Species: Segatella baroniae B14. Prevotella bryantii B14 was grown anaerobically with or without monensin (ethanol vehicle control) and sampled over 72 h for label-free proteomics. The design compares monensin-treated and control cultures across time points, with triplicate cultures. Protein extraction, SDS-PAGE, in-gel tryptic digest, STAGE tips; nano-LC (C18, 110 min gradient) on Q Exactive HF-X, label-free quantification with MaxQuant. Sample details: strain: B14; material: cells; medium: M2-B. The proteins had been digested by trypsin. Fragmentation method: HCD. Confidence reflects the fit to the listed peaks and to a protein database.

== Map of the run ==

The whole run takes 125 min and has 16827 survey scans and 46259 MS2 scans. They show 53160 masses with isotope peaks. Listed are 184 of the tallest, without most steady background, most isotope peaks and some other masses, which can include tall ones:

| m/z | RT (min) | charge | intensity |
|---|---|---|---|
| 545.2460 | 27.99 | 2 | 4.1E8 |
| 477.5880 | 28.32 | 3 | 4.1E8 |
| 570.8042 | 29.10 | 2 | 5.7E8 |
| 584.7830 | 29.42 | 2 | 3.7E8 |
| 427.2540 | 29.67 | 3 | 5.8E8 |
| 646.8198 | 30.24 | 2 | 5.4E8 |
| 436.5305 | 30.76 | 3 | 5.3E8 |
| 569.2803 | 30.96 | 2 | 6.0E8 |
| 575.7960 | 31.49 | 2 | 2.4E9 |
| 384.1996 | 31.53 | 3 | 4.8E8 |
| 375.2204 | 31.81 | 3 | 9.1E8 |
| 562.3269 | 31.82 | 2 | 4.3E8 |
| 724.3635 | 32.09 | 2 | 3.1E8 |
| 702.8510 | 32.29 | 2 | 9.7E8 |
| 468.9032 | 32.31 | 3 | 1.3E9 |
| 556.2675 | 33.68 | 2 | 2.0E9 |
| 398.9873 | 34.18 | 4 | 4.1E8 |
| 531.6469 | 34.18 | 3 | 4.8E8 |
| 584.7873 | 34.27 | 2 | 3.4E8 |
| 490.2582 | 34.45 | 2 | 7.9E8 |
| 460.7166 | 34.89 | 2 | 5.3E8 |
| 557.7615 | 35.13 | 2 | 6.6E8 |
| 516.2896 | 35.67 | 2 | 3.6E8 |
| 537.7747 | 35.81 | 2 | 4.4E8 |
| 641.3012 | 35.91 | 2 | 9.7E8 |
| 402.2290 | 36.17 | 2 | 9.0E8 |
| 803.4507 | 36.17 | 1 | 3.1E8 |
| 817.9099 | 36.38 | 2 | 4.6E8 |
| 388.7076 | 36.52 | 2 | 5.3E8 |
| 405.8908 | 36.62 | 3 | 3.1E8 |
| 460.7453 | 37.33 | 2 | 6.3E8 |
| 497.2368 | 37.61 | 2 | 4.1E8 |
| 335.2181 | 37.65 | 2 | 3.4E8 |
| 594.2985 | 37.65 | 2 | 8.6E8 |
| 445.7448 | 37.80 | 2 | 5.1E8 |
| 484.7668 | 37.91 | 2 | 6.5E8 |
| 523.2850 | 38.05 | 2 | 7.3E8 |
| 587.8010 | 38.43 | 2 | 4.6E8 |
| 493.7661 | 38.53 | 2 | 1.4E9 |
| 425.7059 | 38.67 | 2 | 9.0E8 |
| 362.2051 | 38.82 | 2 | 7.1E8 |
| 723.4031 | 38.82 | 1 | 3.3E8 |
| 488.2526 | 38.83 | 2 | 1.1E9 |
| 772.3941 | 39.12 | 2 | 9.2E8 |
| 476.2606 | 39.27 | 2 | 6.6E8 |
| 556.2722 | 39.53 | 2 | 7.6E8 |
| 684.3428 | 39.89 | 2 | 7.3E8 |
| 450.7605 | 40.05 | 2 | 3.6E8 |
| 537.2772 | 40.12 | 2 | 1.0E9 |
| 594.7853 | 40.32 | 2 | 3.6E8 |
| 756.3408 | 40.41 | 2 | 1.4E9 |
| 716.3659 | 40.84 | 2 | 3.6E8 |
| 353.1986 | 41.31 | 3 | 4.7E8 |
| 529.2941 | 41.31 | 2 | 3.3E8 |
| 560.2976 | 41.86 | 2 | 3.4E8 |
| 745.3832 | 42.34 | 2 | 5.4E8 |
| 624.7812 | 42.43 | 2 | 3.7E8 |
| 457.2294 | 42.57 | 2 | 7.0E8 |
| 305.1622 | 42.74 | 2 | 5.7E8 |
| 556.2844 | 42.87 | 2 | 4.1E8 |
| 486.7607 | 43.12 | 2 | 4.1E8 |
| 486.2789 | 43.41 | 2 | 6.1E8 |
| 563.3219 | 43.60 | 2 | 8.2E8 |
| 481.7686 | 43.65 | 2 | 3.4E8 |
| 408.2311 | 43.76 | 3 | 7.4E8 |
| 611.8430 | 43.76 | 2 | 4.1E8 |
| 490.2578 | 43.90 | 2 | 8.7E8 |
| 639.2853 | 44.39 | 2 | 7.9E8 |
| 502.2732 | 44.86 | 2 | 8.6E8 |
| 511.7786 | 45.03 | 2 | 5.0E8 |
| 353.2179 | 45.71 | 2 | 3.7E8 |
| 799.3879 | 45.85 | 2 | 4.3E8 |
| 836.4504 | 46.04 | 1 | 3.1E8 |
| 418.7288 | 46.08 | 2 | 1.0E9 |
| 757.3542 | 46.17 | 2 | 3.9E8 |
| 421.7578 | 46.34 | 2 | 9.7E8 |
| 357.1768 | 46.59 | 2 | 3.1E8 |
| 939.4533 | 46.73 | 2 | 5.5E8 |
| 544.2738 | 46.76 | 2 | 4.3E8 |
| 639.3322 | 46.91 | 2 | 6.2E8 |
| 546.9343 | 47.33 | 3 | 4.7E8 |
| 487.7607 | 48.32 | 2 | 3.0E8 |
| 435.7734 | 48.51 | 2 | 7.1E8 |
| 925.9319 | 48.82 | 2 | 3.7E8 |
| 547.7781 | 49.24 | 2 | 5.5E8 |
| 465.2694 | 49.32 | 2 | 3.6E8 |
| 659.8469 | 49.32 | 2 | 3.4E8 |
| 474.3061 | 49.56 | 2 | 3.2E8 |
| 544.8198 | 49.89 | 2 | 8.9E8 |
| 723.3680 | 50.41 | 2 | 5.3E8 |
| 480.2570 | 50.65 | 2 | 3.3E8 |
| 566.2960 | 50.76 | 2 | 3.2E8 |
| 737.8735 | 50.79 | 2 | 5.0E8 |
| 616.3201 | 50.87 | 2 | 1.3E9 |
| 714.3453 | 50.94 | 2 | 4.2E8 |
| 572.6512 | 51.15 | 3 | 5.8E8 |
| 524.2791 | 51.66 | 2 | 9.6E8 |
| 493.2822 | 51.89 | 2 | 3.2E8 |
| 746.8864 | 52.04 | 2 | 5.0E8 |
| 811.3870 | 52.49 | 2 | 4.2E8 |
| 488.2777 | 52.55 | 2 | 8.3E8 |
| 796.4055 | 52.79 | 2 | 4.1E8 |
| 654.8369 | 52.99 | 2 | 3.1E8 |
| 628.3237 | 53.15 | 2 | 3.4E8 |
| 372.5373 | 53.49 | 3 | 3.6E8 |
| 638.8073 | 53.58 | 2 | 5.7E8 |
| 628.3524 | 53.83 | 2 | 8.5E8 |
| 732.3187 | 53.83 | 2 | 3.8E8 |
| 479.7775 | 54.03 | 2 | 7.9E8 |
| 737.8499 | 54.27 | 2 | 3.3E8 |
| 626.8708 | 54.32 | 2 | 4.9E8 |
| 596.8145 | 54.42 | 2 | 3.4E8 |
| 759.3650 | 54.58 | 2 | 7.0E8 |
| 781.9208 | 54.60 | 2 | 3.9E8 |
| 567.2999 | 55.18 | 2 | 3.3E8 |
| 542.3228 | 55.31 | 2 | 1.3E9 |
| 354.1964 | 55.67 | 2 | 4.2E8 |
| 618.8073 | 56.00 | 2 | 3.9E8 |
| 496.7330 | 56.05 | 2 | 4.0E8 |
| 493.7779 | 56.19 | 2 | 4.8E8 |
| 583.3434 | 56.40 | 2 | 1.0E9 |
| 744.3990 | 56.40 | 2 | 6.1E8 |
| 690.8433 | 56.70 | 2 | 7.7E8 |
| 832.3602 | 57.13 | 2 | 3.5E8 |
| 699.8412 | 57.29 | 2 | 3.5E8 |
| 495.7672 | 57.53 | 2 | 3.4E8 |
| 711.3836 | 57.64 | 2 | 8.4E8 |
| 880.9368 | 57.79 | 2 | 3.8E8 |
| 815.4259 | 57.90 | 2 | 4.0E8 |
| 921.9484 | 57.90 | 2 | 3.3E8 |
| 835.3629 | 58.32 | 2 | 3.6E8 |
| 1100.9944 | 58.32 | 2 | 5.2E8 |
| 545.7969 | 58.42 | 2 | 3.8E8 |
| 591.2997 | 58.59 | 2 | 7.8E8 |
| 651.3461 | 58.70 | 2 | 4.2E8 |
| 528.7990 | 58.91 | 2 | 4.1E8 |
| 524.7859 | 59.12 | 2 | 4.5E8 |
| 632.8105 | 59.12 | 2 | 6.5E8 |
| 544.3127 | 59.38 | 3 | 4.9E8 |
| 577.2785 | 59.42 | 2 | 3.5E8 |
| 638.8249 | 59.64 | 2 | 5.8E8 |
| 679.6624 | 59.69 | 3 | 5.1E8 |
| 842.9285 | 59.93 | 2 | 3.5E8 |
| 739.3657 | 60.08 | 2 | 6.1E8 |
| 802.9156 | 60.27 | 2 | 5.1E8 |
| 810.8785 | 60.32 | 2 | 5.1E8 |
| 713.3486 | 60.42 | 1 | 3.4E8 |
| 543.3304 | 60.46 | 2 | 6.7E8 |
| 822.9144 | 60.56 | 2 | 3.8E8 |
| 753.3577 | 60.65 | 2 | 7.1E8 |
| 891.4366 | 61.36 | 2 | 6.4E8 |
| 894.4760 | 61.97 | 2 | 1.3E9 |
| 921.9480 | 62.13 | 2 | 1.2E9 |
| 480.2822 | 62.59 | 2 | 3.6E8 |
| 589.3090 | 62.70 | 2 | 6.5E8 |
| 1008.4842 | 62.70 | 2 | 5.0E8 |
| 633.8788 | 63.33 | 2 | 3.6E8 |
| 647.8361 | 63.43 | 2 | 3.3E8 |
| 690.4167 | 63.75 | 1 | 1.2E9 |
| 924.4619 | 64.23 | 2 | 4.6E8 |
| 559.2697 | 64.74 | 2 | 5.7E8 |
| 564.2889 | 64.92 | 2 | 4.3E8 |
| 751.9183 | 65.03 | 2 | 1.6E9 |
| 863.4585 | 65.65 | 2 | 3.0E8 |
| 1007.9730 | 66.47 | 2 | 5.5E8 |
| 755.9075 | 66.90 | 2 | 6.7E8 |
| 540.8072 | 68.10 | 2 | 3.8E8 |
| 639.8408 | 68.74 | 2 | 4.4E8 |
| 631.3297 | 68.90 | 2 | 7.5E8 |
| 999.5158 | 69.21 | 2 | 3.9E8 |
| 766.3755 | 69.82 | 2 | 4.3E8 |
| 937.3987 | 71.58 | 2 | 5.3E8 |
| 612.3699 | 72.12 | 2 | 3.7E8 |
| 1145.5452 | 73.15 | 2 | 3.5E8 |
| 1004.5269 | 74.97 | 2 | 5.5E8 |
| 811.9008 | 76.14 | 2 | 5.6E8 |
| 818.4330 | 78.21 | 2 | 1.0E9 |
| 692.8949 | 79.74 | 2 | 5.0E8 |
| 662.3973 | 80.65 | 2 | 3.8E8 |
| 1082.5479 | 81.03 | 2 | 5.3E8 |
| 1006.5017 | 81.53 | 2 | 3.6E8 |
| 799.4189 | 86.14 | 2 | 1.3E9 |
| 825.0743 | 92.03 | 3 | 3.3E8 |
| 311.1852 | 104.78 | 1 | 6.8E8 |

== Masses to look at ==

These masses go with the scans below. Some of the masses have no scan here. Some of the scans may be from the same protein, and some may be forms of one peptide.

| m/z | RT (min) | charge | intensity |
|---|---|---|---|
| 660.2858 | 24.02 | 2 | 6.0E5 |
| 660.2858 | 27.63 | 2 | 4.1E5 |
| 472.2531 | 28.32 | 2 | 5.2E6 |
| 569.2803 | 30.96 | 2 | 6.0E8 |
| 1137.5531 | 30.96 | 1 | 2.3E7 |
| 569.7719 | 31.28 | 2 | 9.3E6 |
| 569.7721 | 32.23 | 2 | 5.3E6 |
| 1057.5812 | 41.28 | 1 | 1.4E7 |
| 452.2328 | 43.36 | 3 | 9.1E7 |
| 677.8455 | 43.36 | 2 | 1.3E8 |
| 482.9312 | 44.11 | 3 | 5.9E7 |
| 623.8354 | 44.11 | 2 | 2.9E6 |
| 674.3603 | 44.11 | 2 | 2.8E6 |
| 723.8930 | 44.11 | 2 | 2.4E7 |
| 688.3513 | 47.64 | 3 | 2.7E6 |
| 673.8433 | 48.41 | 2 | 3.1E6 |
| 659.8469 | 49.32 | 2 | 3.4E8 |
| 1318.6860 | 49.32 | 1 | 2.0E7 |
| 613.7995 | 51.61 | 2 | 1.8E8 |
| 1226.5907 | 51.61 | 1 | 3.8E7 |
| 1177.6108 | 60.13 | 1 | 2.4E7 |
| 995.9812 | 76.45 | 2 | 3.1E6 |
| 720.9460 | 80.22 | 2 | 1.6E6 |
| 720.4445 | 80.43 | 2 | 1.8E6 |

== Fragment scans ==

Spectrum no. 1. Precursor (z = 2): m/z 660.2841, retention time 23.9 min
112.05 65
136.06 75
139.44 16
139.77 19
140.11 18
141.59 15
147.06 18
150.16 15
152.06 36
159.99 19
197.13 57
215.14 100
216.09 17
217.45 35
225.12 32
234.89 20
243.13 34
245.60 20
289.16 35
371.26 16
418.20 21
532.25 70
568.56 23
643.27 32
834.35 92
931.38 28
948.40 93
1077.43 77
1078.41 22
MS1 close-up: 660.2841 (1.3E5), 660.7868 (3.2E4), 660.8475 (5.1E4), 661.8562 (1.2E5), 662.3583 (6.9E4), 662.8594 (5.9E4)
ID: ELENC(+71.04)QNENR - 0.75
Annotation: 215.14: a2, 948.40: y7, 834.35: y6, 1077.43: y8, 532.25: y4, 289.16: y2, 243.13: b2, 225.12: b2-H2O, 643.27: y5-NH3, 931.38: y7-NH3, 418.20: y3

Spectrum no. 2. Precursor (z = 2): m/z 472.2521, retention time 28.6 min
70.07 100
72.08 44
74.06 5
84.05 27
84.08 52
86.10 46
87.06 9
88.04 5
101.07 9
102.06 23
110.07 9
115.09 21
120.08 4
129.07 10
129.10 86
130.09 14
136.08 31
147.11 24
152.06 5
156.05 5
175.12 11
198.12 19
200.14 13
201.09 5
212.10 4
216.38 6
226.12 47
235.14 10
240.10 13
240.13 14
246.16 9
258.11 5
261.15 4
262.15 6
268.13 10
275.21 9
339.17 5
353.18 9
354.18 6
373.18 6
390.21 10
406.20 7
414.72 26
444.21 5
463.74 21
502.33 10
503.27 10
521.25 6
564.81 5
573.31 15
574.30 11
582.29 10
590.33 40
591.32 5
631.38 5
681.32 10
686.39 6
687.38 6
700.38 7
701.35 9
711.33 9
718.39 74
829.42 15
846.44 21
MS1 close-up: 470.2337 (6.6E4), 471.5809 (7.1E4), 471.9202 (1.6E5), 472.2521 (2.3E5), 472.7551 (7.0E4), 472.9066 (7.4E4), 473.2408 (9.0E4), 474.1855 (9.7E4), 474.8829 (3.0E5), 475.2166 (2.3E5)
ID: EQLAAANAR - 0.70
Annotation: 86.10: immonium L/I, 84.05: immonium E-H2O, 102.06: a1, 463.74: p-NH3++, 573.31: y6, 240.10: b2-H2O, 175.12: y1, 681.32: b7-NH3, 101.07: immonium Q, 87.06: immonium N, 246.16: y2, 353.18: b3-H2O, 686.39: y7, 258.11: b2

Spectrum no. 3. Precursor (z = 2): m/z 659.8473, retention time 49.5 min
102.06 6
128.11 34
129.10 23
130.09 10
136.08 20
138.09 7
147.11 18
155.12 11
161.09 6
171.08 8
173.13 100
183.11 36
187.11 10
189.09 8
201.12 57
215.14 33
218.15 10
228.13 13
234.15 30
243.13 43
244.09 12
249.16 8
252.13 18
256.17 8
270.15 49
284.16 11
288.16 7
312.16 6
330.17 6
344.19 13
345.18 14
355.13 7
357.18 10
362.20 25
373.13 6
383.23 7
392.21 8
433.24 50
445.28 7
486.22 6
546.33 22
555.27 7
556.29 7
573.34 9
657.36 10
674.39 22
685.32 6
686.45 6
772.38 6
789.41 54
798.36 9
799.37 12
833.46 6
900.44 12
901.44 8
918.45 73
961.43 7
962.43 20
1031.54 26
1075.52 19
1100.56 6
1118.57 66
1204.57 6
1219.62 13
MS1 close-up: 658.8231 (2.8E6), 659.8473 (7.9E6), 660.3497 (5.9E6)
ID: VTSLEDQLAQSK - 0.99
Annotation: 173.13: a2, 918.45: y8, 1118.57: y10, 201.12: b2, 789.41: y7, 433.24: y4, 270.15: b3-H2O, 243.13: internal-LE, 183.11: b2-H2O, 215.14: internal-LE-CO, 234.15: y2, 1031.54: y9, 362.20: y3, 129.10: y1-H2O, 546.33: y5, 674.39: y6, 147.11: y1, 345.18: y3-NH3, 1219.62: y11, 344.19: y3-H2O, 900.44: y8-H2O, 244.09: internal-DQ, 130.09: y1-NH3, 657.36: y6-NH3, 357.18: internal-DQL, 171.08: internal-TS-H2O, 901.44: y8-NH3, 189.09: internal-TS, 383.23: b4-H2O, 288.16: b3, 355.13: internal-EDQ-H2O, 373.13: internal-EDQ, 102.06: immonium E, 312.16: internal-SLE-H2O, 1100.56: y10-H2O, 330.17: internal-SLE, 772.38: y7-NH3, 486.22: internal-LEDQ, 161.09: internal-TS-CO

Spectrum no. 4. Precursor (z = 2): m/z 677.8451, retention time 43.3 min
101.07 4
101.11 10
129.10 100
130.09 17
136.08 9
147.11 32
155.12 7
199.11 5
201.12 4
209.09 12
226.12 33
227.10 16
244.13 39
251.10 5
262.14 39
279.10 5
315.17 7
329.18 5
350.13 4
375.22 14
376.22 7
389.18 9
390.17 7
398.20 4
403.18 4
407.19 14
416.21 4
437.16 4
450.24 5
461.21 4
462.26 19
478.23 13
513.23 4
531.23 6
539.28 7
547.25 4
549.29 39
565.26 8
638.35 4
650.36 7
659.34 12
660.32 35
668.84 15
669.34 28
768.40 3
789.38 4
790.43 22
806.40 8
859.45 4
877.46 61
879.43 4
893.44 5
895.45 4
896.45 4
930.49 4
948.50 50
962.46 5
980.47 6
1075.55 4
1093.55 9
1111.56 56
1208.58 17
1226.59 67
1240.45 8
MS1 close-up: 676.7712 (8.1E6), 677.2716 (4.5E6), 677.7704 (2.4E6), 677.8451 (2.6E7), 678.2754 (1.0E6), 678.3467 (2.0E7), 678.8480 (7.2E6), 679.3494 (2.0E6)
ID: KDYASLQSSLDK - 0.99
Annotation: 129.10: y1-H2O, 1226.59: y11, 877.46: y8, 1111.56: y10, 948.50: y9, 262.14: y2, 244.13: b2, 549.29: y5, 226.12: b2-H2O, 147.11: y1, 669.34: p-NH3++, 790.43: y7, 462.26: y4, 130.09: y1-NH3, 1208.58: b11, 227.10: b2-NH3, 668.84: p-H2O++, 407.19: b3, 375.22: y3, 478.23: b4, 659.34: y6-H2O, 101.11: a1, 389.18: b3-H2O, 1093.55: b10, 136.08: immonium Y, 565.26: b5, 806.40: b7, 390.17: b3-NH3, 980.47: b9, 251.10: internal-DY-CO, 279.10: internal-DY, 329.18: internal-SLQ, 962.46: b9-H2O, 893.44: b8, 350.13: internal-DYA, 101.07: immonium Q, 547.25: b5-H2O, 461.21: b4-NH3, 789.38: b7-NH3, 403.18: internal-SSLD, 1075.55: b10-H2O, 859.45: y8-H2O, 930.49: y9-H2O, 416.21: internal-SLQS, 201.12: internal-SL

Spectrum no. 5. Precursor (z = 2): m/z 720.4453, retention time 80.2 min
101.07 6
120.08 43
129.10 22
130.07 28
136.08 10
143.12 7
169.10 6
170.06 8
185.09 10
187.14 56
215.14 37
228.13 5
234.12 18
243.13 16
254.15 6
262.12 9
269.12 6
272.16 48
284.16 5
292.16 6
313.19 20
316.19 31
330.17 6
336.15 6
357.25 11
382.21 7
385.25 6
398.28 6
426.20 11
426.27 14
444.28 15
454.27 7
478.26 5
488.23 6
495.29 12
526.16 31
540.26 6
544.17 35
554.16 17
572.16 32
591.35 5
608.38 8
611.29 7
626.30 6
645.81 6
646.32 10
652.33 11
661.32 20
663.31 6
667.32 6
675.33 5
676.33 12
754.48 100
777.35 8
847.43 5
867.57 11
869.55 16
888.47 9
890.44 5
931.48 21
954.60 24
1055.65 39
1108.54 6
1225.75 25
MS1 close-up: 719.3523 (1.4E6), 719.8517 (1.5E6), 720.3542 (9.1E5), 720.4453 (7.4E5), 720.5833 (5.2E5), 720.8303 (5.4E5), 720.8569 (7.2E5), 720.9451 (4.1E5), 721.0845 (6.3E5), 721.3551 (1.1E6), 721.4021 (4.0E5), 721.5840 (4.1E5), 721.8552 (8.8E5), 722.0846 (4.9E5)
ID: TLGLTSLPGNLLLK - 0.90
Annotation: 754.48: y7, 187.14: a2, 272.16: b3, 1055.65: y10, 215.14: b2, 1225.75: y12, 954.60: y9, 129.10: y1-H2O, 495.29: internal-PGNLL, 867.57: y8, 357.25: a4, 608.38: internal-PGNLLL, 382.21: internal-LPGN, 254.15: b3-H2O, 385.25: b4, 269.12: internal-PGN

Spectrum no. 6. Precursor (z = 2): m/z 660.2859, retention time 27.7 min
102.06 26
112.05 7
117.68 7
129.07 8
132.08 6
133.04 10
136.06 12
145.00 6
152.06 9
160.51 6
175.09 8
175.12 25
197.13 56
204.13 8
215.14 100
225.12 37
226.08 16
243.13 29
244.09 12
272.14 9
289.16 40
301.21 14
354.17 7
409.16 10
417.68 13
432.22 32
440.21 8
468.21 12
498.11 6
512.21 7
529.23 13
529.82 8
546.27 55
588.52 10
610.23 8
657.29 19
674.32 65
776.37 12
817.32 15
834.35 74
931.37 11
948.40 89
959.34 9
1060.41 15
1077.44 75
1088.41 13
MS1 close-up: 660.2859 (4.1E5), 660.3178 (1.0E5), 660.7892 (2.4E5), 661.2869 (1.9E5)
ID: ELENC(+57.02)QNE(+14.02)NR - 0.90
Annotation: 215.14: a2, 948.40: y7, 1077.44: y8, 834.35: y6, 674.32: y5, 546.27: y4, 289.16: y2, 225.12: b2-H2O, 432.22: y3, 243.13: b2, 102.06: a1, 175.12: y1, 657.29: y5-NH3, 226.08: internal-EN-H2O, 817.32: y6-NH3, 1060.41: y8-NH3, 529.23: y4-NH3, 417.68: y6++, 468.21: b4-H2O, 244.09: internal-EN, 931.37: y7-NH3, 133.04: immonium C(cam), 409.16: y6-NH3++, 272.14: y2-NH3, 354.17: b3-H2O

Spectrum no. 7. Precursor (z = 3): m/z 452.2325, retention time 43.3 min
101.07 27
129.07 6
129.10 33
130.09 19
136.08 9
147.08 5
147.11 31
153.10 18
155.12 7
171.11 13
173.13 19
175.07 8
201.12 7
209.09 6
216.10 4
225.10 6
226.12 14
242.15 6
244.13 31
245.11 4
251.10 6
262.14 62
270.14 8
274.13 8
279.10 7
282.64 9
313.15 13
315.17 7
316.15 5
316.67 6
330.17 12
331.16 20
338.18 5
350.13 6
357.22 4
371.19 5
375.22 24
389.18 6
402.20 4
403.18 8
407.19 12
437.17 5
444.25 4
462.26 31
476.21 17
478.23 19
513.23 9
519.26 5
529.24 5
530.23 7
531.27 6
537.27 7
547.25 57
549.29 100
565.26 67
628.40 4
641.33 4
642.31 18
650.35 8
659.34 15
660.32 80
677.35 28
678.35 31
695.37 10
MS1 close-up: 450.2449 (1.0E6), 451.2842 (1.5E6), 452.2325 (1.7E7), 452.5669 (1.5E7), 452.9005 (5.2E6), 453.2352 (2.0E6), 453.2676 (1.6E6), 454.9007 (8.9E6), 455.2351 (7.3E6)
The same neutral mass as scan 4, in a different charge state and at about the same time. Recurring here: that scan's b3, b4, b5, y1, y2, y3, y4 and y5.
ID: KDYASLQSSLDK - 0.99
Annotation: 549.29: y5, 565.26: b5, 262.14: y2, 547.25: b5-H2O, 129.10: y1-H2O, 678.35: b6, 244.13: b2, 462.26: y4, 147.11: y1, 677.35: y6, 101.07: immonium Q, 375.22: y3, 331.16: b6-NH3++, 478.23: b4, 173.13: internal-SL-CO, 130.09: y1-NH3, 659.34: y6-H2O, 226.12: b2-H2O, 330.17: y6-H2O++, 407.19: b3, 136.08: immonium Y, 650.35: a6, 274.13: b5-H2O++, 175.07: internal-SS, 403.18: internal-SSLD, 279.10: internal-DY, 537.27: a5, 201.12: internal-SL, 389.18: b3-H2O, 350.13: internal-DYA, 251.10: internal-DY-CO, 242.15: internal-LQ, 371.19: y10+++, 147.08: internal-SS-CO, 437.17: internal-DYAS, 444.25: y4-H2O, 245.11: y2-NH3, 357.22: y3-H2O, 216.10: internal-QS

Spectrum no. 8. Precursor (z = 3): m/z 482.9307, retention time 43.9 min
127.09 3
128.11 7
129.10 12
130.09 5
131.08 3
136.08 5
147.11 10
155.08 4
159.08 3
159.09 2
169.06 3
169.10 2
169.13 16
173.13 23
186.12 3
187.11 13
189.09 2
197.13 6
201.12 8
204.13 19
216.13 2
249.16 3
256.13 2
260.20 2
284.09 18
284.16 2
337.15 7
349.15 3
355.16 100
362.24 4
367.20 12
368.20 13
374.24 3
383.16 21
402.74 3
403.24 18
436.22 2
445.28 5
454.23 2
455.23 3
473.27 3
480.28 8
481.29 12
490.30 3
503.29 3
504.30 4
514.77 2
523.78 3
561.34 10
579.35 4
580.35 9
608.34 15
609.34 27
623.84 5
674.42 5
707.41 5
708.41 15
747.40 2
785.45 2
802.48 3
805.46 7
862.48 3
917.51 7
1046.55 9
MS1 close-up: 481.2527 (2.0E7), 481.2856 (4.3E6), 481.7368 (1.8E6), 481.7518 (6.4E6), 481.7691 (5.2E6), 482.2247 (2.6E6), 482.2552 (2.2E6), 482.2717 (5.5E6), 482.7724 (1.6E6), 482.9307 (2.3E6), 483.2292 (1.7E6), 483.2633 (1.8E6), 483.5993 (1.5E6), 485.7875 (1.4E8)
Against scan 3, this peptide measures about 128.09 Da heavier. Recurring here: that scan's b2 and y1. Moved by the same mass: that scan's y2 to 362.24 (y3 here), y3 to 490.30 (y4 here), y4 to 561.34 (y5 here), y5 to 674.42 (y6 here), y6 to 802.48 (y7 here).
ID: VTSLEDQLAQSKK - 0.99
Annotation: 173.13: a2, 129.10: y1-H2O, 561.34: y5, 147.11: y1, 1046.55: y9, 201.12: b2, 917.51: y8, 623.84: y11++, 130.09: y1-NH3, 674.42: y6, 362.24: y3, 523.78: y9++, 490.30: y4, 802.48: y7, 473.27: y4-NH3, 785.45: y7-NH3, 514.77: y9-H2O++
Probably mixed in: TGPVYANLK, charge 2, m/z 481.77; its peaks: 159.08: b2, 256.13: b3, 260.20: y2, 374.24: y3, 445.28: y4, 608.34: y5, 707.41: y6

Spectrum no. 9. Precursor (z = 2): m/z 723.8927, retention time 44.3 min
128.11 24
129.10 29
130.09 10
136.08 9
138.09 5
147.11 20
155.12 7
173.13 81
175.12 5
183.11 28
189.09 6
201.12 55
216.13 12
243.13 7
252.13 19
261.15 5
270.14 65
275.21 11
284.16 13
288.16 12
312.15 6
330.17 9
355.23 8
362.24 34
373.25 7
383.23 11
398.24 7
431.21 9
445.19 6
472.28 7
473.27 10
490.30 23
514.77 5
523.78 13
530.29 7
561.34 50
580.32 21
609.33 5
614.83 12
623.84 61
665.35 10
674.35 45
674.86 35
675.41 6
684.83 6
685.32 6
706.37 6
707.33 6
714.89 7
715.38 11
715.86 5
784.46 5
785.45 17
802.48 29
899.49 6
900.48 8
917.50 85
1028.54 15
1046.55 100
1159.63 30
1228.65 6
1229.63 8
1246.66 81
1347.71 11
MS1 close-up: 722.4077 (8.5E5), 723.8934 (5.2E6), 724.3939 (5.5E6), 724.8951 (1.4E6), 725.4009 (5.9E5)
The same neutral mass as scan 8, at another charge and at about the same time. The peaks in common include scan 8's y3, y4, y5, y7, y8, y9, y9++ and y11++.
ID: VTSLEDQLAQSKK - 0.99
Annotation: 1046.55: y9, 917.50: y8, 173.13: a2, 1246.66: y11, 270.14: b3-H2O, 623.84: y11++, 201.12: b2, 561.34: y5, 362.24: y3, 1159.63: y10, 802.48: y7, 129.10: y1-H2O, 183.11: b2-H2O, 490.30: y4, 580.32: y10++, 147.11: y1, 785.45: y7-NH3, 1028.54: y9-H2O, 523.78: y9++, 288.16: b3, 614.83: y11-H2O++, 216.13: internal-SK, 383.23: b4-H2O, 715.38: p-NH3++, 1347.71: y12, 275.21: y2, 473.27: y4-NH3, 665.35: y12-H2O++, 130.09: y1-NH3, 330.17: internal-SLE, 431.21: internal-TSLE, 900.48: y8-NH3, 1229.63: y11-NH3, 714.89: p-H2O++, 472.28: y4-H2O, 530.29: b5, 243.13: internal-LE, 189.09: internal-TS, 445.19: internal-SLED, 1228.65: y11-H2O, 312.15: internal-SLE-H2O, 899.49: y8-H2O, 514.77: y9-H2O++, 784.46: y7-H2O

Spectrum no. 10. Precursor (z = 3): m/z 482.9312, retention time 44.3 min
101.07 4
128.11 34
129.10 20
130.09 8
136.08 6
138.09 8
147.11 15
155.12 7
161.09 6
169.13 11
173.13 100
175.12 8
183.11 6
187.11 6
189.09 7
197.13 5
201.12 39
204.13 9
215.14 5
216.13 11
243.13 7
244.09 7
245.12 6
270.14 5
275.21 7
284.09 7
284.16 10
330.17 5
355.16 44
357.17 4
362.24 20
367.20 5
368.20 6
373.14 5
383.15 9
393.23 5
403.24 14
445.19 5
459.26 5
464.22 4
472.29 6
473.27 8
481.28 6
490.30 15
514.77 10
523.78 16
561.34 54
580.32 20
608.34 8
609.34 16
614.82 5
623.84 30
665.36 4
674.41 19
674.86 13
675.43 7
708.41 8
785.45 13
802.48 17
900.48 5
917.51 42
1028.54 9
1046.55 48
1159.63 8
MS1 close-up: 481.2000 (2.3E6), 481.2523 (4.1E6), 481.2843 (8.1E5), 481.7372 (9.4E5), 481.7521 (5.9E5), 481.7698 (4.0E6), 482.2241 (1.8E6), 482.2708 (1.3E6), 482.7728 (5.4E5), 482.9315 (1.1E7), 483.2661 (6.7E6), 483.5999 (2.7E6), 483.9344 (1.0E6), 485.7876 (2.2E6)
The same neutral mass as scan 9, at another charge and at about the same time. Shared peaks include scan 9's y5, y7, y8, y9, y9++, y10, y10++ and y11++.
ID: VTSLEDQLAQSKK - 0.99
Annotation: 173.13: a2, 561.34: y5, 1046.55: y9, 917.51: y8, 201.12: b2, 623.84: y11++, 580.32: y10++, 129.10: y1-H2O, 362.24: y3, 802.48: y7, 523.78: y9++, 490.30: y4, 147.11: y1, 785.45: y7-NH3, 216.13: internal-SK, 514.77: y9-H2O++, 1028.54: y9-H2O, 130.09: y1-NH3, 473.27: y4-NH3, 1159.63: y10, 189.09: internal-TS, 243.13: internal-LE, 275.21: y2, 244.09: internal-DQ, 183.11: b2-H2O, 472.29: y4-H2O, 161.09: internal-TS-CO, 373.14: internal-EDQ, 270.14: b3-H2O, 215.14: internal-LE-CO, 900.48: y8-NH3, 459.26: y8++, 445.19: internal-SLED, 614.82: y11-H2O++, 393.23: y7-NH3++, 330.17: internal-SLE, 665.36: y12-H2O++, 101.07: immonium Q

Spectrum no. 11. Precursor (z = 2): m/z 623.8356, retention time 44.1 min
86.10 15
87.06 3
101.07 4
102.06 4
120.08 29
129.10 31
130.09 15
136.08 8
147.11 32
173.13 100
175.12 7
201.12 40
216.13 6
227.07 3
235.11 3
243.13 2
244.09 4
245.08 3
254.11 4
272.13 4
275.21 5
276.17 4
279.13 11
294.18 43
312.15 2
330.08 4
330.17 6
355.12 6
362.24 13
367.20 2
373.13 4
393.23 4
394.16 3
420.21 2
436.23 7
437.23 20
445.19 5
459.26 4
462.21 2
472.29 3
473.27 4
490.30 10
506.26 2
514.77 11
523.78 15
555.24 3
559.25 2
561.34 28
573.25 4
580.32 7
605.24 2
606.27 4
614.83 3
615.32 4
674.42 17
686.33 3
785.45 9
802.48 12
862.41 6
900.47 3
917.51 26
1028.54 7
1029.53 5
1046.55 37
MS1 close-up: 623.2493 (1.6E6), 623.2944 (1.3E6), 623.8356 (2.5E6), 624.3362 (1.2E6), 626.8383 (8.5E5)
Compared with scan 8, the neutral mass is about 200.11 Da lighter. The two peak together, so the shorter may have broken off the longer in the ion source. The peaks in common include scan 8's y3, y4, y5, y6, y7, y8, y9 and y9++.
ID: SLEDQLAQSKK - 0.99
Annotation: 173.13: a2, 201.12: b2, 1046.55: y9, 147.11: y1, 129.10: y1-H2O, 561.34: y5, 917.51: y8, 674.42: y6, 130.09: y1-NH3, 523.78: y9++, 86.10: immonium L/I, 362.24: y3, 802.48: y7, 514.77: y9-H2O++, 490.30: y4, 785.45: y7-NH3, 1028.54: y9-H2O, 580.32: y10++, 355.12: internal-EDQ-H2O, 330.17: b3, 216.13: internal-SK, 445.19: b4, 275.21: y2, 1029.53: y9-NH3, 102.06: immonium E, 615.32: p-NH3++, 373.13: internal-EDQ, 244.09: internal-DQ, 393.23: y7-NH3++, 101.07: immonium Q, 473.27: y4-NH3, 459.26: y8++, 573.25: b5, 900.47: y8-NH3, 245.08: internal-ED, 614.83: p-H2O++, 472.29: y4-H2O, 555.24: b5-H2O, 227.07: internal-ED-H2O, 686.33: b6, 312.15: b3-H2O, 243.13: internal-LE

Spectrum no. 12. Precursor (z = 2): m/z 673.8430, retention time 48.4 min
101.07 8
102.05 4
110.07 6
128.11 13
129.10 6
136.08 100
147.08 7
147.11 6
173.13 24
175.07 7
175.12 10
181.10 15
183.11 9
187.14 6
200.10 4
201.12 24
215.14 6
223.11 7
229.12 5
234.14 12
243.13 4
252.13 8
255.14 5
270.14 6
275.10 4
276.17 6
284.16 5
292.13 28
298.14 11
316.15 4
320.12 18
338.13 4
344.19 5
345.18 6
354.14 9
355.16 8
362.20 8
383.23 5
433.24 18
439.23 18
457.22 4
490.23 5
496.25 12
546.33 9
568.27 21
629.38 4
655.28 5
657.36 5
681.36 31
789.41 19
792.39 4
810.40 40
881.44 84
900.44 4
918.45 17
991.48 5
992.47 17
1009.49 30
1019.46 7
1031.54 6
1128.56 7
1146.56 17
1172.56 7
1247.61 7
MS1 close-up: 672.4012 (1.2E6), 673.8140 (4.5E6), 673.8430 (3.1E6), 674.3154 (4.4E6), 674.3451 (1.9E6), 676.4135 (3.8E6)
Compared with scan 3, the neutral mass is about 27.99 Da heavier. The peaks in common include scan 3's y1, y2, y3, y4, y5, y7, y8 and y9. Shifted by that mass: scan 3's b3 to 316.15, y10 to 1146.56, y11 to 1247.61.
ID: VTS(+27.99)LEDQLAQSK - 0.90
Annotation: 173.13: a2, 201.12: b2, 789.41: y7, 433.24: y4, 918.45: y8, 1146.56: y10, 234.14: y2, 298.14: b3-H2O, 183.11: b2-H2O, 546.33: y5, 101.07: immonium Q, 362.20: y3, 1128.56: y10-H2O, 1247.61: y11, 1031.54: y9, 147.11: y1, 129.10: y1-H2O, 345.18: y3-NH3, 344.19: y3-H2O, 657.36: y6-NH3, 102.05: immonium E, 316.15: b3, 900.44: y8-H2O

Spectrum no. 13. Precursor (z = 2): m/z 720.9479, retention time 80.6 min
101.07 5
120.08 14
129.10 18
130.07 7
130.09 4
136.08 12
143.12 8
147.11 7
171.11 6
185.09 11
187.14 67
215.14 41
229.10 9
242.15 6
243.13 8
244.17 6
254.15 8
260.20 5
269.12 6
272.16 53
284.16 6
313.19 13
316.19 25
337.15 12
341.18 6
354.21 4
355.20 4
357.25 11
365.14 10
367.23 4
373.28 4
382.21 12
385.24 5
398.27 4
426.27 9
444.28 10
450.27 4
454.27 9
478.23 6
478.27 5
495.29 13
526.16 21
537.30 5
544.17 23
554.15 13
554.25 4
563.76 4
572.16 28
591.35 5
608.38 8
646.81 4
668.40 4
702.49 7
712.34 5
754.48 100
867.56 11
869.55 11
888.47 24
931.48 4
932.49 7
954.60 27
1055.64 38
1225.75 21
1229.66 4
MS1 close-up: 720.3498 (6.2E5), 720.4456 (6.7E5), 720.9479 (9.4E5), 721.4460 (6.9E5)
ID: TLGLTSLPGNLLLK via the M+1 peak - 0.99
Annotation: 754.48: y7, 187.14: a2, 272.16: b3, 215.14: b2, 1055.64: y10, 954.60: y9, 1225.75: y12, 129.10: y1-H2O, 495.29: internal-PGNLL, 382.21: internal-LPGN, 867.56: y8, 357.25: a4, 254.15: b3-H2O, 608.38: internal-PGNLLL, 143.12: internal-LG-CO, 147.11: y1, 269.12: internal-PGN, 171.11: internal-LG, 244.17: a3, 385.24: b4, 260.20: y2, 373.28: y3, 367.23: b4-H2O, 668.40: b7-H2O, 130.09: y1-NH3, 355.20: internal-SLPG

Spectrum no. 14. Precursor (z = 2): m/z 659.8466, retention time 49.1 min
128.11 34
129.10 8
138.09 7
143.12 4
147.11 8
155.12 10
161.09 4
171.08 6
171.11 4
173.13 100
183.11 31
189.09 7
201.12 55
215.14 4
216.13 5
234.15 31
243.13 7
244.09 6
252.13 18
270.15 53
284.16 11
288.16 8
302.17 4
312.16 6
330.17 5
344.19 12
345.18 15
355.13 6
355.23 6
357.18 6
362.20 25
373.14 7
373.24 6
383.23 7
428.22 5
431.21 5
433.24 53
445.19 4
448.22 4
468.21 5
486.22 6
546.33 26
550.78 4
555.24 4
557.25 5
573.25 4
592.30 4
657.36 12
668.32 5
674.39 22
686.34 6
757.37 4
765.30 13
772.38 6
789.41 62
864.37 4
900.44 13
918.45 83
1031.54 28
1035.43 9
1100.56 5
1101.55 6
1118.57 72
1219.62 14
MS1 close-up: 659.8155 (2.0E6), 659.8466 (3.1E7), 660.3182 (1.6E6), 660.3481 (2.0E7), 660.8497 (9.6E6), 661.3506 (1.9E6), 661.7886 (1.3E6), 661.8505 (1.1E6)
Same precursor as scan 3 and at about the same time. The peaks in common include that scan's y4, y5, y6, y7, y8, y9, y10 and y11.
ID: VTSLEDQLAQSK - 0.99
Annotation: 173.13: a2, 918.45: y8, 1118.57: y10, 789.41: y7, 201.12: b2, 433.24: y4, 270.15: b3-H2O, 183.11: b2-H2O, 234.15: y2, 1031.54: y9, 546.33: y5, 362.20: y3, 674.39: y6, 345.18: y3-NH3, 1219.62: y11, 900.44: y8-H2O, 344.19: y3-H2O, 657.36: y6-NH3, 284.16: internal-TSL-H2O, 147.11: y1, 288.16: b3, 129.10: y1-H2O, 243.13: internal-LE, 383.23: b4-H2O, 189.09: internal-TS, 373.14: internal-EDQ, 171.08: internal-TS-H2O, 244.09: internal-DQ, 355.13: internal-EDQ-H2O, 357.18: internal-DQL, 312.16: internal-SLE-H2O, 1101.55: y10-NH3, 486.22: internal-LEDQ, 772.38: y7-NH3, 431.21: internal-TSLE, 330.17: internal-SLE, 1100.56: y10-H2O, 428.22: internal-DQLA, 216.13: y2-H2O, 161.09: internal-TS-CO, 550.78: y10-H2O++, 445.19: internal-SLED, 215.14: internal-LE-CO, 302.17: internal-TSL
Probably mixed in: GLLGNVSDDGESR, charge 2, m/z 659.82; its peaks: 171.11: b2, 448.22: y4, 765.30: y7, 864.37: y8, 1035.43: y10

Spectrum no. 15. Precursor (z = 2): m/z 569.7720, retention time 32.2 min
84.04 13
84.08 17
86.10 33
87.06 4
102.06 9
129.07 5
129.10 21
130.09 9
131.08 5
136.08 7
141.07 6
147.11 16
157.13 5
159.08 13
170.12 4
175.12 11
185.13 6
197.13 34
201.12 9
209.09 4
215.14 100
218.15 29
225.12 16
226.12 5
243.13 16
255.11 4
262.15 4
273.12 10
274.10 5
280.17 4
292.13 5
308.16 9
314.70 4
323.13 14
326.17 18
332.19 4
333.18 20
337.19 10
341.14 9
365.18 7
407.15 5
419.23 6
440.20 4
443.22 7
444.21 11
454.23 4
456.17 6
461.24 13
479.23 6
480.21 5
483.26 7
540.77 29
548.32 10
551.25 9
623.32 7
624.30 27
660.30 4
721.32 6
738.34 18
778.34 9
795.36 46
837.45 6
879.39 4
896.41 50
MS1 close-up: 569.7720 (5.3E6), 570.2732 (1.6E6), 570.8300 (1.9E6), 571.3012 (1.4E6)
ID: ELTGNYQN(+0.98)AK - 0.95
Annotation: 215.14: a2, 896.41: y8, 795.36: y7, 86.10: immonium L/I, 218.15: y2, 624.30: y5, 129.10: y1-H2O, 333.18: y3, 738.34: y6, 326.17: b3-H2O, 84.08: immonium K-NH3, 225.12: b2-H2O, 147.11: y1, 243.13: b2, 461.24: y4, 84.04: immonium E-H2O, 159.08: internal-TG, 444.21: y4-NH3, 273.12: internal-TGN, 778.34: y7-NH3, 102.06: a1, 130.09: y1-NH3, 201.12: y2-NH3, 136.08: immonium Y, 443.22: y4-H2O, 141.07: internal-TG-H2O, 721.32: y6-NH3, 292.13: internal-YQ, 407.15: internal-YQN(+0.98), 131.08: internal-TG-CO, 440.20: y8-NH3++, 879.39: y8-NH3, 255.11: internal-TGN-H2O, 87.06: immonium N, 660.30: b6-H2O

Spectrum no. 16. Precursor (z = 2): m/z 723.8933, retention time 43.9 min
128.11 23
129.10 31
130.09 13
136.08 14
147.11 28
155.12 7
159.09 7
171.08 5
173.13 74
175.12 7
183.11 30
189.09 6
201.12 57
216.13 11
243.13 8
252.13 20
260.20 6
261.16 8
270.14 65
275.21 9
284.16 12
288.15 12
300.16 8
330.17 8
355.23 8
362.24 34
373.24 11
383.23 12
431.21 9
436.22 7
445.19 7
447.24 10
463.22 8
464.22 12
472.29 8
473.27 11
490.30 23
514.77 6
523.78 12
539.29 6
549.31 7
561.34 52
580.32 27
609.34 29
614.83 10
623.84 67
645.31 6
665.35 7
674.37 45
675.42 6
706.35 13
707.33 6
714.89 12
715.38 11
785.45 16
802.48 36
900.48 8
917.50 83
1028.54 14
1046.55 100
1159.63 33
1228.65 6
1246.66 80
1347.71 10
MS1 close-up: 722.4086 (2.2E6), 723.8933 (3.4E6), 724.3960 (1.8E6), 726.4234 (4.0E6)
Same neutral mass as scan 10, at another charge and at about the same time. Shared peaks include that scan's y5, y7, y8, y9, y9++, y10, y10++ and y11++.
ID: VTSLEDQLAQSKK - 0.99
Annotation: 1046.55: y9, 917.50: y8, 1246.66: y11, 173.13: a2, 623.84: y11++, 270.14: b3-H2O, 201.12: b2, 561.34: y5, 674.37: y12++, 802.48: y7, 362.24: y3, 1159.63: y10, 129.10: y1-H2O, 183.11: b2-H2O, 147.11: y1, 580.32: y10++, 490.30: y4, 785.45: y7-NH3, 1028.54: y9-H2O, 130.09: y1-NH3, 288.15: b3, 383.23: b4-H2O, 714.89: p-H2O++, 523.78: y9++, 216.13: internal-SK, 473.27: y4-NH3, 715.38: p-NH3++, 1347.71: y12, 614.83: y11-H2O++, 275.21: y2, 431.21: internal-TSLE, 472.29: y4-H2O, 330.17: internal-SLE, 243.13: internal-LE, 900.48: y8-NH3, 665.35: y12-H2O++, 1228.65: y11-H2O, 514.77: y9-H2O++, 189.09: internal-TS, 645.31: b6, 171.08: internal-TS-H2O

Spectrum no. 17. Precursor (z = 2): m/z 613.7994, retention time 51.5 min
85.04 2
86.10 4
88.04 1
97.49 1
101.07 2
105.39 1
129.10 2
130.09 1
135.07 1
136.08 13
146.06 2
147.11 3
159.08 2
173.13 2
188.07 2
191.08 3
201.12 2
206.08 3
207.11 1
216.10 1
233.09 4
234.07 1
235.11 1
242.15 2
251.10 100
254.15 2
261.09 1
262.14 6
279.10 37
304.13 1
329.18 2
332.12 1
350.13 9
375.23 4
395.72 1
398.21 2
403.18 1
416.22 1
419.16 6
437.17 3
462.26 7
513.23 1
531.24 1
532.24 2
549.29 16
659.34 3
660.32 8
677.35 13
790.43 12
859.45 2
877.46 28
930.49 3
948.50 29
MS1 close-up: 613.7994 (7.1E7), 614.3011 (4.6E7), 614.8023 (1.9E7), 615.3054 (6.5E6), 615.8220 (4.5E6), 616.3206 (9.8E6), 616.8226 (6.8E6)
Relative to scan 4, this peptide measures about 128.09 Da lighter. The peaks in common include that scan's y1, y2, y3, y4, y5, y7, y8 and y9. Shifted by that mass: scan 4's b3 to 279.10 (b2 here), b4 to 350.13 (b3 here), b5 to 437.17 (b4 here).
ID: DYASLQSSLDK - 0.99
Annotation: 251.10: a2, 279.10: b2, 948.50: y9, 877.46: y8, 549.29: y5, 136.08: immonium Y, 677.35: y6, 790.43: y7, 350.13: b3, 660.32: y6-NH3, 462.26: y4, 262.14: y2, 419.16: b4-H2O, 86.10: immonium L/I, 375.23: y3, 147.11: y1, 659.34: y6-H2O, 930.49: y9-H2O, 437.17: b4, 173.13: internal-SL-CO, 129.10: y1-H2O, 242.15: internal-LQ, 329.18: internal-SLQ, 159.08: internal-AS, 201.12: internal-SL, 859.45: y8-H2O, 532.24: b5-H2O, 101.07: immonium Q, 130.09: y1-NH3, 261.09: b2-H2O, 207.11: internal-YA-CO, 403.18: internal-SSLD, 216.10: internal-QS, 332.12: b3-H2O, 88.04: a1, 395.72: y7++, 235.11: internal-YA, 416.22: internal-SLQS

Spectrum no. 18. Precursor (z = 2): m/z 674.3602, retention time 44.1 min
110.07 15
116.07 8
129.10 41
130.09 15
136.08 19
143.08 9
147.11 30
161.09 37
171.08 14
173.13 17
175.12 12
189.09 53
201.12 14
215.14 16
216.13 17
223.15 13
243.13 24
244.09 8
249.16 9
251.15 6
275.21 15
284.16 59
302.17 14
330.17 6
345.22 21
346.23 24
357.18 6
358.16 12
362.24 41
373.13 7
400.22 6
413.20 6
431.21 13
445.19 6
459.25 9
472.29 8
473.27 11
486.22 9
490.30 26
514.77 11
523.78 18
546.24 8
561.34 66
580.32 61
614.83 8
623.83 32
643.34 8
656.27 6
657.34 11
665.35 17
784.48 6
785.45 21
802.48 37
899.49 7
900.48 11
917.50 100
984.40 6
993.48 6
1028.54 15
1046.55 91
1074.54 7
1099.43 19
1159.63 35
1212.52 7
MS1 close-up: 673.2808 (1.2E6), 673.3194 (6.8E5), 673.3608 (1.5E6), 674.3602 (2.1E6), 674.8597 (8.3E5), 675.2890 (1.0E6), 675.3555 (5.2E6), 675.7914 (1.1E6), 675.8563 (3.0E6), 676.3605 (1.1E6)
Compared with scan 8, this peptide measures about 99.06 Da lighter. The two peak together, so the shorter may have broken off the longer in the ion source. Recurring here: that scan's y3, y4, y5, y7, y8, y9, y9++ and y11++.
ID: TSLEDQLAQSKK - 0.99
Annotation: 917.50: y8, 1046.55: y9, 561.34: y5, 580.32: y10++, 284.16: b3-H2O, 189.09: b2, 362.24: y3, 129.10: y1-H2O, 802.48: y7, 161.09: a2, 1159.63: y10, 623.83: y11++, 147.11: y1, 490.30: y4, 243.13: internal-LE, 785.45: y7-NH3, 523.78: y9++, 173.13: internal-SL-CO, 216.13: internal-SK, 215.14: internal-LE-CO, 130.09: y1-NH3, 1028.54: y9-H2O, 275.21: y2, 302.17: b3, 171.08: b2-H2O, 201.12: internal-SL, 431.21: b4, 358.16: internal-LED, 473.27: y4-NH3, 514.77: y9-H2O++, 900.48: y8-NH3, 459.25: y8++, 486.22: internal-LEDQ, 614.83: y11-H2O++, 244.09: internal-DQ, 472.29: y4-H2O, 546.24: b5, 899.49: y8-H2O, 373.13: internal-EDQ, 357.18: internal-DQL, 330.17: internal-SLE, 413.20: b4-H2O, 445.19: internal-SLED

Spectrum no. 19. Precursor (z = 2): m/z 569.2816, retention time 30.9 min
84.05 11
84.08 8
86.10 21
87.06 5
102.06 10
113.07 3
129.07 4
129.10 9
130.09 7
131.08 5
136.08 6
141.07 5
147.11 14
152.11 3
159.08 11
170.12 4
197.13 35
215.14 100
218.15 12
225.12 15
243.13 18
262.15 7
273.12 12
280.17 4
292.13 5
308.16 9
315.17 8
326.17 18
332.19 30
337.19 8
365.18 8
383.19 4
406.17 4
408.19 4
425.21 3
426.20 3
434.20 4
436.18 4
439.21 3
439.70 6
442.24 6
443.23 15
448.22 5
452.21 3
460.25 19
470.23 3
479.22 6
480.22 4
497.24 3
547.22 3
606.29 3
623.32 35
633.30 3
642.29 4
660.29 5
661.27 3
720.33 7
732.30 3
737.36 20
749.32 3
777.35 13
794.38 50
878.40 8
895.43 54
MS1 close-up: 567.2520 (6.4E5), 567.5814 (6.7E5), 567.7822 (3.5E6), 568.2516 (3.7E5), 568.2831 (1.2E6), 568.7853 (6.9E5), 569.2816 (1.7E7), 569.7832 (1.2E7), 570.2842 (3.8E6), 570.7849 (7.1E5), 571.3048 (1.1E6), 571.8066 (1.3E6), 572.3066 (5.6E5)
Against scan 15, this peptide measures about 0.98 Da lighter. The peaks in common include scan 15's b2, y1 and y2. Moved by the same mass: that scan's y3 to 332.19, y4 to 460.25, y5 to 623.32, y6 to 737.36, y7 to 794.38.
ID: ELTGNYQNAK - 0.99
Annotation: 215.14: a2, 895.43: y8, 794.38: y7, 623.32: y5, 332.19: y3, 86.10: immonium L/I, 737.36: y6, 460.25: y4, 243.13: b2, 326.17: b3-H2O, 225.12: b2-H2O, 443.23: y4-NH3, 147.11: y1, 777.35: y7-NH3, 273.12: internal-TGN, 218.15: y2, 84.05: immonium E-H2O, 159.08: internal-TG, 102.06: a1, 129.10: y1-H2O, 878.40: y8-NH3, 84.08: immonium K-NH3, 315.17: y3-NH3, 720.33: y6-NH3, 130.09: y1-NH3, 136.08: immonium Y, 442.24: y4-H2O, 439.70: y8-NH3++, 141.07: internal-TG-H2O, 292.13: internal-YQ, 87.06: immonium N, 448.22: y8++, 131.08: internal-TG-CO, 660.29: b6-H2O, 406.17: internal-NYQ, 383.19: b4-H2O, 436.18: internal-TGNY, 606.29: y5-NH3, 439.21: y8-H2O++, 497.24: b5-H2O

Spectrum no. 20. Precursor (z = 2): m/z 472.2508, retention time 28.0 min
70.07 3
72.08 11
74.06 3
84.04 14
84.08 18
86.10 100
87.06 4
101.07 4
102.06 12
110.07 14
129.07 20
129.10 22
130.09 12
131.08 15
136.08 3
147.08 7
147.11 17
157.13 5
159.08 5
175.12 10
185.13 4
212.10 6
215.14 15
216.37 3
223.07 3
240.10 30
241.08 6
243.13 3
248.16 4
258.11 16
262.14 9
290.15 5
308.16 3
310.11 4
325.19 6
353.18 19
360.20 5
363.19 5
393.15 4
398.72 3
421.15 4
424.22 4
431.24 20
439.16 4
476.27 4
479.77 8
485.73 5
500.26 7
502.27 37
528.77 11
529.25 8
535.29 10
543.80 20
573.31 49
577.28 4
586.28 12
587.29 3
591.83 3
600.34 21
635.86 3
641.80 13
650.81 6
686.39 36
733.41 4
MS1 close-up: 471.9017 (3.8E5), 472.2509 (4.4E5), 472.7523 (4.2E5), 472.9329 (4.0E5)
ID: EQLAAANAR - 0.99
Annotation: 86.10: immonium L/I, 573.31: y6, 502.27: y5, 686.39: y7, 240.10: b2-H2O, 431.24: y4, 353.18: b3-H2O, 258.11: b2, 84.04: immonium E-H2O, 102.06: a1, 175.12: y1, 241.08: b2-NH3, 360.20: y3, 157.13: internal-LA-CO, 424.22: b4-H2O, 87.06: immonium N, 101.07: immonium Q, 185.13: internal-LA

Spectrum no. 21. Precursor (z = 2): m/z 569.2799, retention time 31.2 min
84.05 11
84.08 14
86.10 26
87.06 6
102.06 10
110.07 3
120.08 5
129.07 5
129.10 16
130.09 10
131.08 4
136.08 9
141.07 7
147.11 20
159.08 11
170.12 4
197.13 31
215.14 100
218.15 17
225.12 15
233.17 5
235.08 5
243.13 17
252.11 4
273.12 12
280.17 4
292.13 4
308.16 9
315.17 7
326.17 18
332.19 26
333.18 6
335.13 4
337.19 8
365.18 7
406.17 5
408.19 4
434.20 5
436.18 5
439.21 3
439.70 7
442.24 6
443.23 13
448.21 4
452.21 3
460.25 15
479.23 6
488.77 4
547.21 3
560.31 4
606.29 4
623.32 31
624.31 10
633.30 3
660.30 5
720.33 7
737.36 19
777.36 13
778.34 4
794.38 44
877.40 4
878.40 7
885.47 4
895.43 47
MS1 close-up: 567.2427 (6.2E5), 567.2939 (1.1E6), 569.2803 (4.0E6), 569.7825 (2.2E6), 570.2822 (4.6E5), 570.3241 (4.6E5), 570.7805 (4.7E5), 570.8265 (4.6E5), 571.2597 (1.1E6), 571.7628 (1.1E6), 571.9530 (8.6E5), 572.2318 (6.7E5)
The same precursor as scan 19 and at about the same time. The peaks in common include scan 19's y2, y3, y4, y5, y6, y7, y8 and y8++.
ID: ELTGNYQNAK - 0.99
Annotation: 215.14: a2, 895.43: y8, 794.38: y7, 623.32: y5, 332.19: y3, 86.10: immonium L/I, 147.11: y1, 737.36: y6, 326.17: b3-H2O, 243.13: b2, 218.15: y2, 129.10: y1-H2O, 225.12: b2-H2O, 460.25: y4, 84.08: immonium K-NH3, 443.23: y4-NH3, 777.36: y7-NH3, 273.12: internal-TGN, 84.05: immonium E-H2O, 159.08: internal-TG, 102.06: a1, 130.09: y1-NH3, 136.08: immonium Y, 878.40: y8-NH3, 315.17: y3-NH3, 141.07: internal-TG-H2O, 439.70: y8-NH3++, 720.33: y6-NH3, 442.24: y4-H2O, 87.06: immonium N, 660.30: b6-H2O, 436.18: internal-TGNY, 406.17: internal-NYQ, 292.13: internal-YQ, 448.21: y8++, 131.08: internal-TG-CO, 335.13: internal-GNY, 606.29: y5-NH3, 439.21: y8-H2O++

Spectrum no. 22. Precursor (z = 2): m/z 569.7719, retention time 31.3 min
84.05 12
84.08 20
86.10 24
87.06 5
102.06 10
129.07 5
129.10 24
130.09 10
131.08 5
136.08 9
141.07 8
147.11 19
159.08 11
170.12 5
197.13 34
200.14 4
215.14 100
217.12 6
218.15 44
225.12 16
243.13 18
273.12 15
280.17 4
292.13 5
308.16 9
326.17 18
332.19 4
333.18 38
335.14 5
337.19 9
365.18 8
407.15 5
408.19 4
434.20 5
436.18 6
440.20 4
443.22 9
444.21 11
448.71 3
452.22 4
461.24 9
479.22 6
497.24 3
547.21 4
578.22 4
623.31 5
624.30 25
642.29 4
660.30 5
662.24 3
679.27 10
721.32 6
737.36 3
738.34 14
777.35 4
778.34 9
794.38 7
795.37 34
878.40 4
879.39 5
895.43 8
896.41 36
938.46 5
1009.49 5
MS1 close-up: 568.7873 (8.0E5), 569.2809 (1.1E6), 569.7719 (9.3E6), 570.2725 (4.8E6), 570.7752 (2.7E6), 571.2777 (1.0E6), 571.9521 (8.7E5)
Same precursor as scan 15. Shared peaks include scan 15's y1, y2, y3, y4, y5, y6, y7 and y8.
ID: ELTGNYQN(+0.98)AK - 0.98
Annotation: 215.14: a2, 218.15: y2, 333.18: y3, 896.41: y8, 795.37: y7, 624.30: y5, 129.10: y1-H2O, 86.10: immonium L/I, 84.08: immonium K-NH3, 147.11: y1, 243.13: b2, 326.17: b3-H2O, 225.12: b2-H2O, 273.12: internal-TGN, 738.34: y6, 84.05: immonium E-H2O, 159.08: internal-TG, 444.21: y4-NH3, 102.06: a1, 130.09: y1-NH3, 443.22: y4-H2O, 461.24: y4, 136.08: immonium Y, 778.34: y7-NH3, 141.07: internal-TG-H2O, 436.18: internal-TGNY, 721.32: y6-NH3, 1009.49: y9, 87.06: immonium N, 131.08: internal-TG-CO, 660.30: b6-H2O, 879.39: y8-NH3, 292.13: internal-YQ, 407.15: internal-YQN(+0.98), 335.14: internal-GNY, 878.40: y8-H2O, 200.14: y2-H2O, 440.20: y8-NH3++, 497.24: b5-H2O, 448.71: y8++

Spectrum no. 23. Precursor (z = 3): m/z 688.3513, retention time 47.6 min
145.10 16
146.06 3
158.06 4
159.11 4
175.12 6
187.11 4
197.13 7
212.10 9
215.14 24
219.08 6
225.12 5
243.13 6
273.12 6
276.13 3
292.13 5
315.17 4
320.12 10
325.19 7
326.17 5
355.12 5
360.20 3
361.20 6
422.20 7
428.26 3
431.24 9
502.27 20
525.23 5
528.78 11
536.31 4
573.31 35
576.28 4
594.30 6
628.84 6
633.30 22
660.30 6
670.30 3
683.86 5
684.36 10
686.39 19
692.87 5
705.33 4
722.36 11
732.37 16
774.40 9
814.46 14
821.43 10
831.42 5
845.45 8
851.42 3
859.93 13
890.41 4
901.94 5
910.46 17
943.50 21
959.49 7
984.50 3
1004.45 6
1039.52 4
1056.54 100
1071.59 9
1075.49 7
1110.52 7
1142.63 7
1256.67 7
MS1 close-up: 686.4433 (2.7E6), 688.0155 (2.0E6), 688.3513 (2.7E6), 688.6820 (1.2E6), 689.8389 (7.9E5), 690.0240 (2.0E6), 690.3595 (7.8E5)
ID: ELTGNYQNAKEQLAAANAR via the M+1 peak - 0.99
Annotation: 573.31: y6, 215.14: a2, 943.50: y9, 502.27: y5, 686.39: y7, 910.46: y17++, 814.46: y8, 859.93: y16++, 684.36: y13-NH3++, 774.40: y14++, 1071.59: y10, 431.24: y4, 1256.67: y12, 1142.63: y11, 243.13: b2, 175.12: y1, 660.30: b6-H2O, 628.84: y12++, 273.12: internal-TGN, 831.42: y15++, 683.86: y13-H2O++, 692.87: y13++, 292.13: internal-YQ, 225.12: b2-H2O, 901.94: y17-NH3++, 326.17: b3-H2O, 851.42: y16-NH3++, 360.20: y3

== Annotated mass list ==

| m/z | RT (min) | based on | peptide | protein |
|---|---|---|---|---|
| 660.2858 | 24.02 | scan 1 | ELENC(+71.04)QNENR (uncertain) | OmpA family protein (D8DY01), if the peptide is right |
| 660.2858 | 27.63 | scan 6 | ELENC(+57.02)QNE(+14.02)NR | OmpA family protein (D8DY01) |
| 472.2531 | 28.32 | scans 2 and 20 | EQLAAANAR | OmpA family protein (D8DY01) |
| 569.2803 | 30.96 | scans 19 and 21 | ELTGNYQNAK | OmpA family protein (D8DY01) |
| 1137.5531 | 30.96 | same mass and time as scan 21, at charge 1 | ELTGNYQNAK | OmpA family protein (D8DY01) |
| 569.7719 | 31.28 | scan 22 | ELTGNYQN(+0.98)AK | OmpA family protein (D8DY01) |
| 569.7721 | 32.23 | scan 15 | ELTGNYQN(+0.98)AK | OmpA family protein (D8DY01) |
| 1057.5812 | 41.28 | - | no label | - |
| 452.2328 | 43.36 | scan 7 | KDYASLQSSLDK | OmpA family protein (D8DY01) |
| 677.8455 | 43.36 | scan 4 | KDYASLQSSLDK | OmpA family protein (D8DY01) |
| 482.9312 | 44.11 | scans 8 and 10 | VTSLEDQLAQSKK | OmpA family protein (D8DY01) |
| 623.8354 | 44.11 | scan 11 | SLEDQLAQSKK | OmpA family protein (D8DY01) |
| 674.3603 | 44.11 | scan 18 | TSLEDQLAQSKK | OmpA family protein (D8DY01) |
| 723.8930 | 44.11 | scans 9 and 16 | VTSLEDQLAQSKK | OmpA family protein (D8DY01) |
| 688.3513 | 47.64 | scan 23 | ELTGNYQNAKEQLAAANAR via the M+1 peak | OmpA family protein (D8DY01) |
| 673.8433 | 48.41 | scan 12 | VTS(+27.99)LEDQLAQSK | OmpA family protein (D8DY01) |
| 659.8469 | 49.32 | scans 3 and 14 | VTSLEDQLAQSK | OmpA family protein (D8DY01) |
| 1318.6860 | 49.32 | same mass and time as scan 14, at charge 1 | VTSLEDQLAQSK | OmpA family protein (D8DY01) |
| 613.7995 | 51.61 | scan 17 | DYASLQSSLDK | OmpA family protein (D8DY01) |
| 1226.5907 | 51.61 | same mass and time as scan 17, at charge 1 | DYASLQSSLDK | OmpA family protein (D8DY01) |
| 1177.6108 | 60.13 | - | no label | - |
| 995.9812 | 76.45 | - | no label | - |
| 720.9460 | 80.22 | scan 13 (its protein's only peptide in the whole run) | TLGLTSLPGNLLLK via the M+1 peak | Putative lipoprotein (D8DXF0) (rests on one peptide) |
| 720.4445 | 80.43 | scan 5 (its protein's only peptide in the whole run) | TLGLTSLPGNLLLK | Putative lipoprotein (D8DXF0) (rests on one peptide) |

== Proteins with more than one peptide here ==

- Scans 3, 4, 6, 7, 8, 9, 10, 11, 12, 14, 15, 16, 17, 18, 19, 20, 21, 22 and 23: 10 peptides of OmpA family protein (PBR_0350, D8DY01, Segatella baroniae). These scans cover residues 26-78 of its 286 residues. Scans 1 and 2 may belong here too.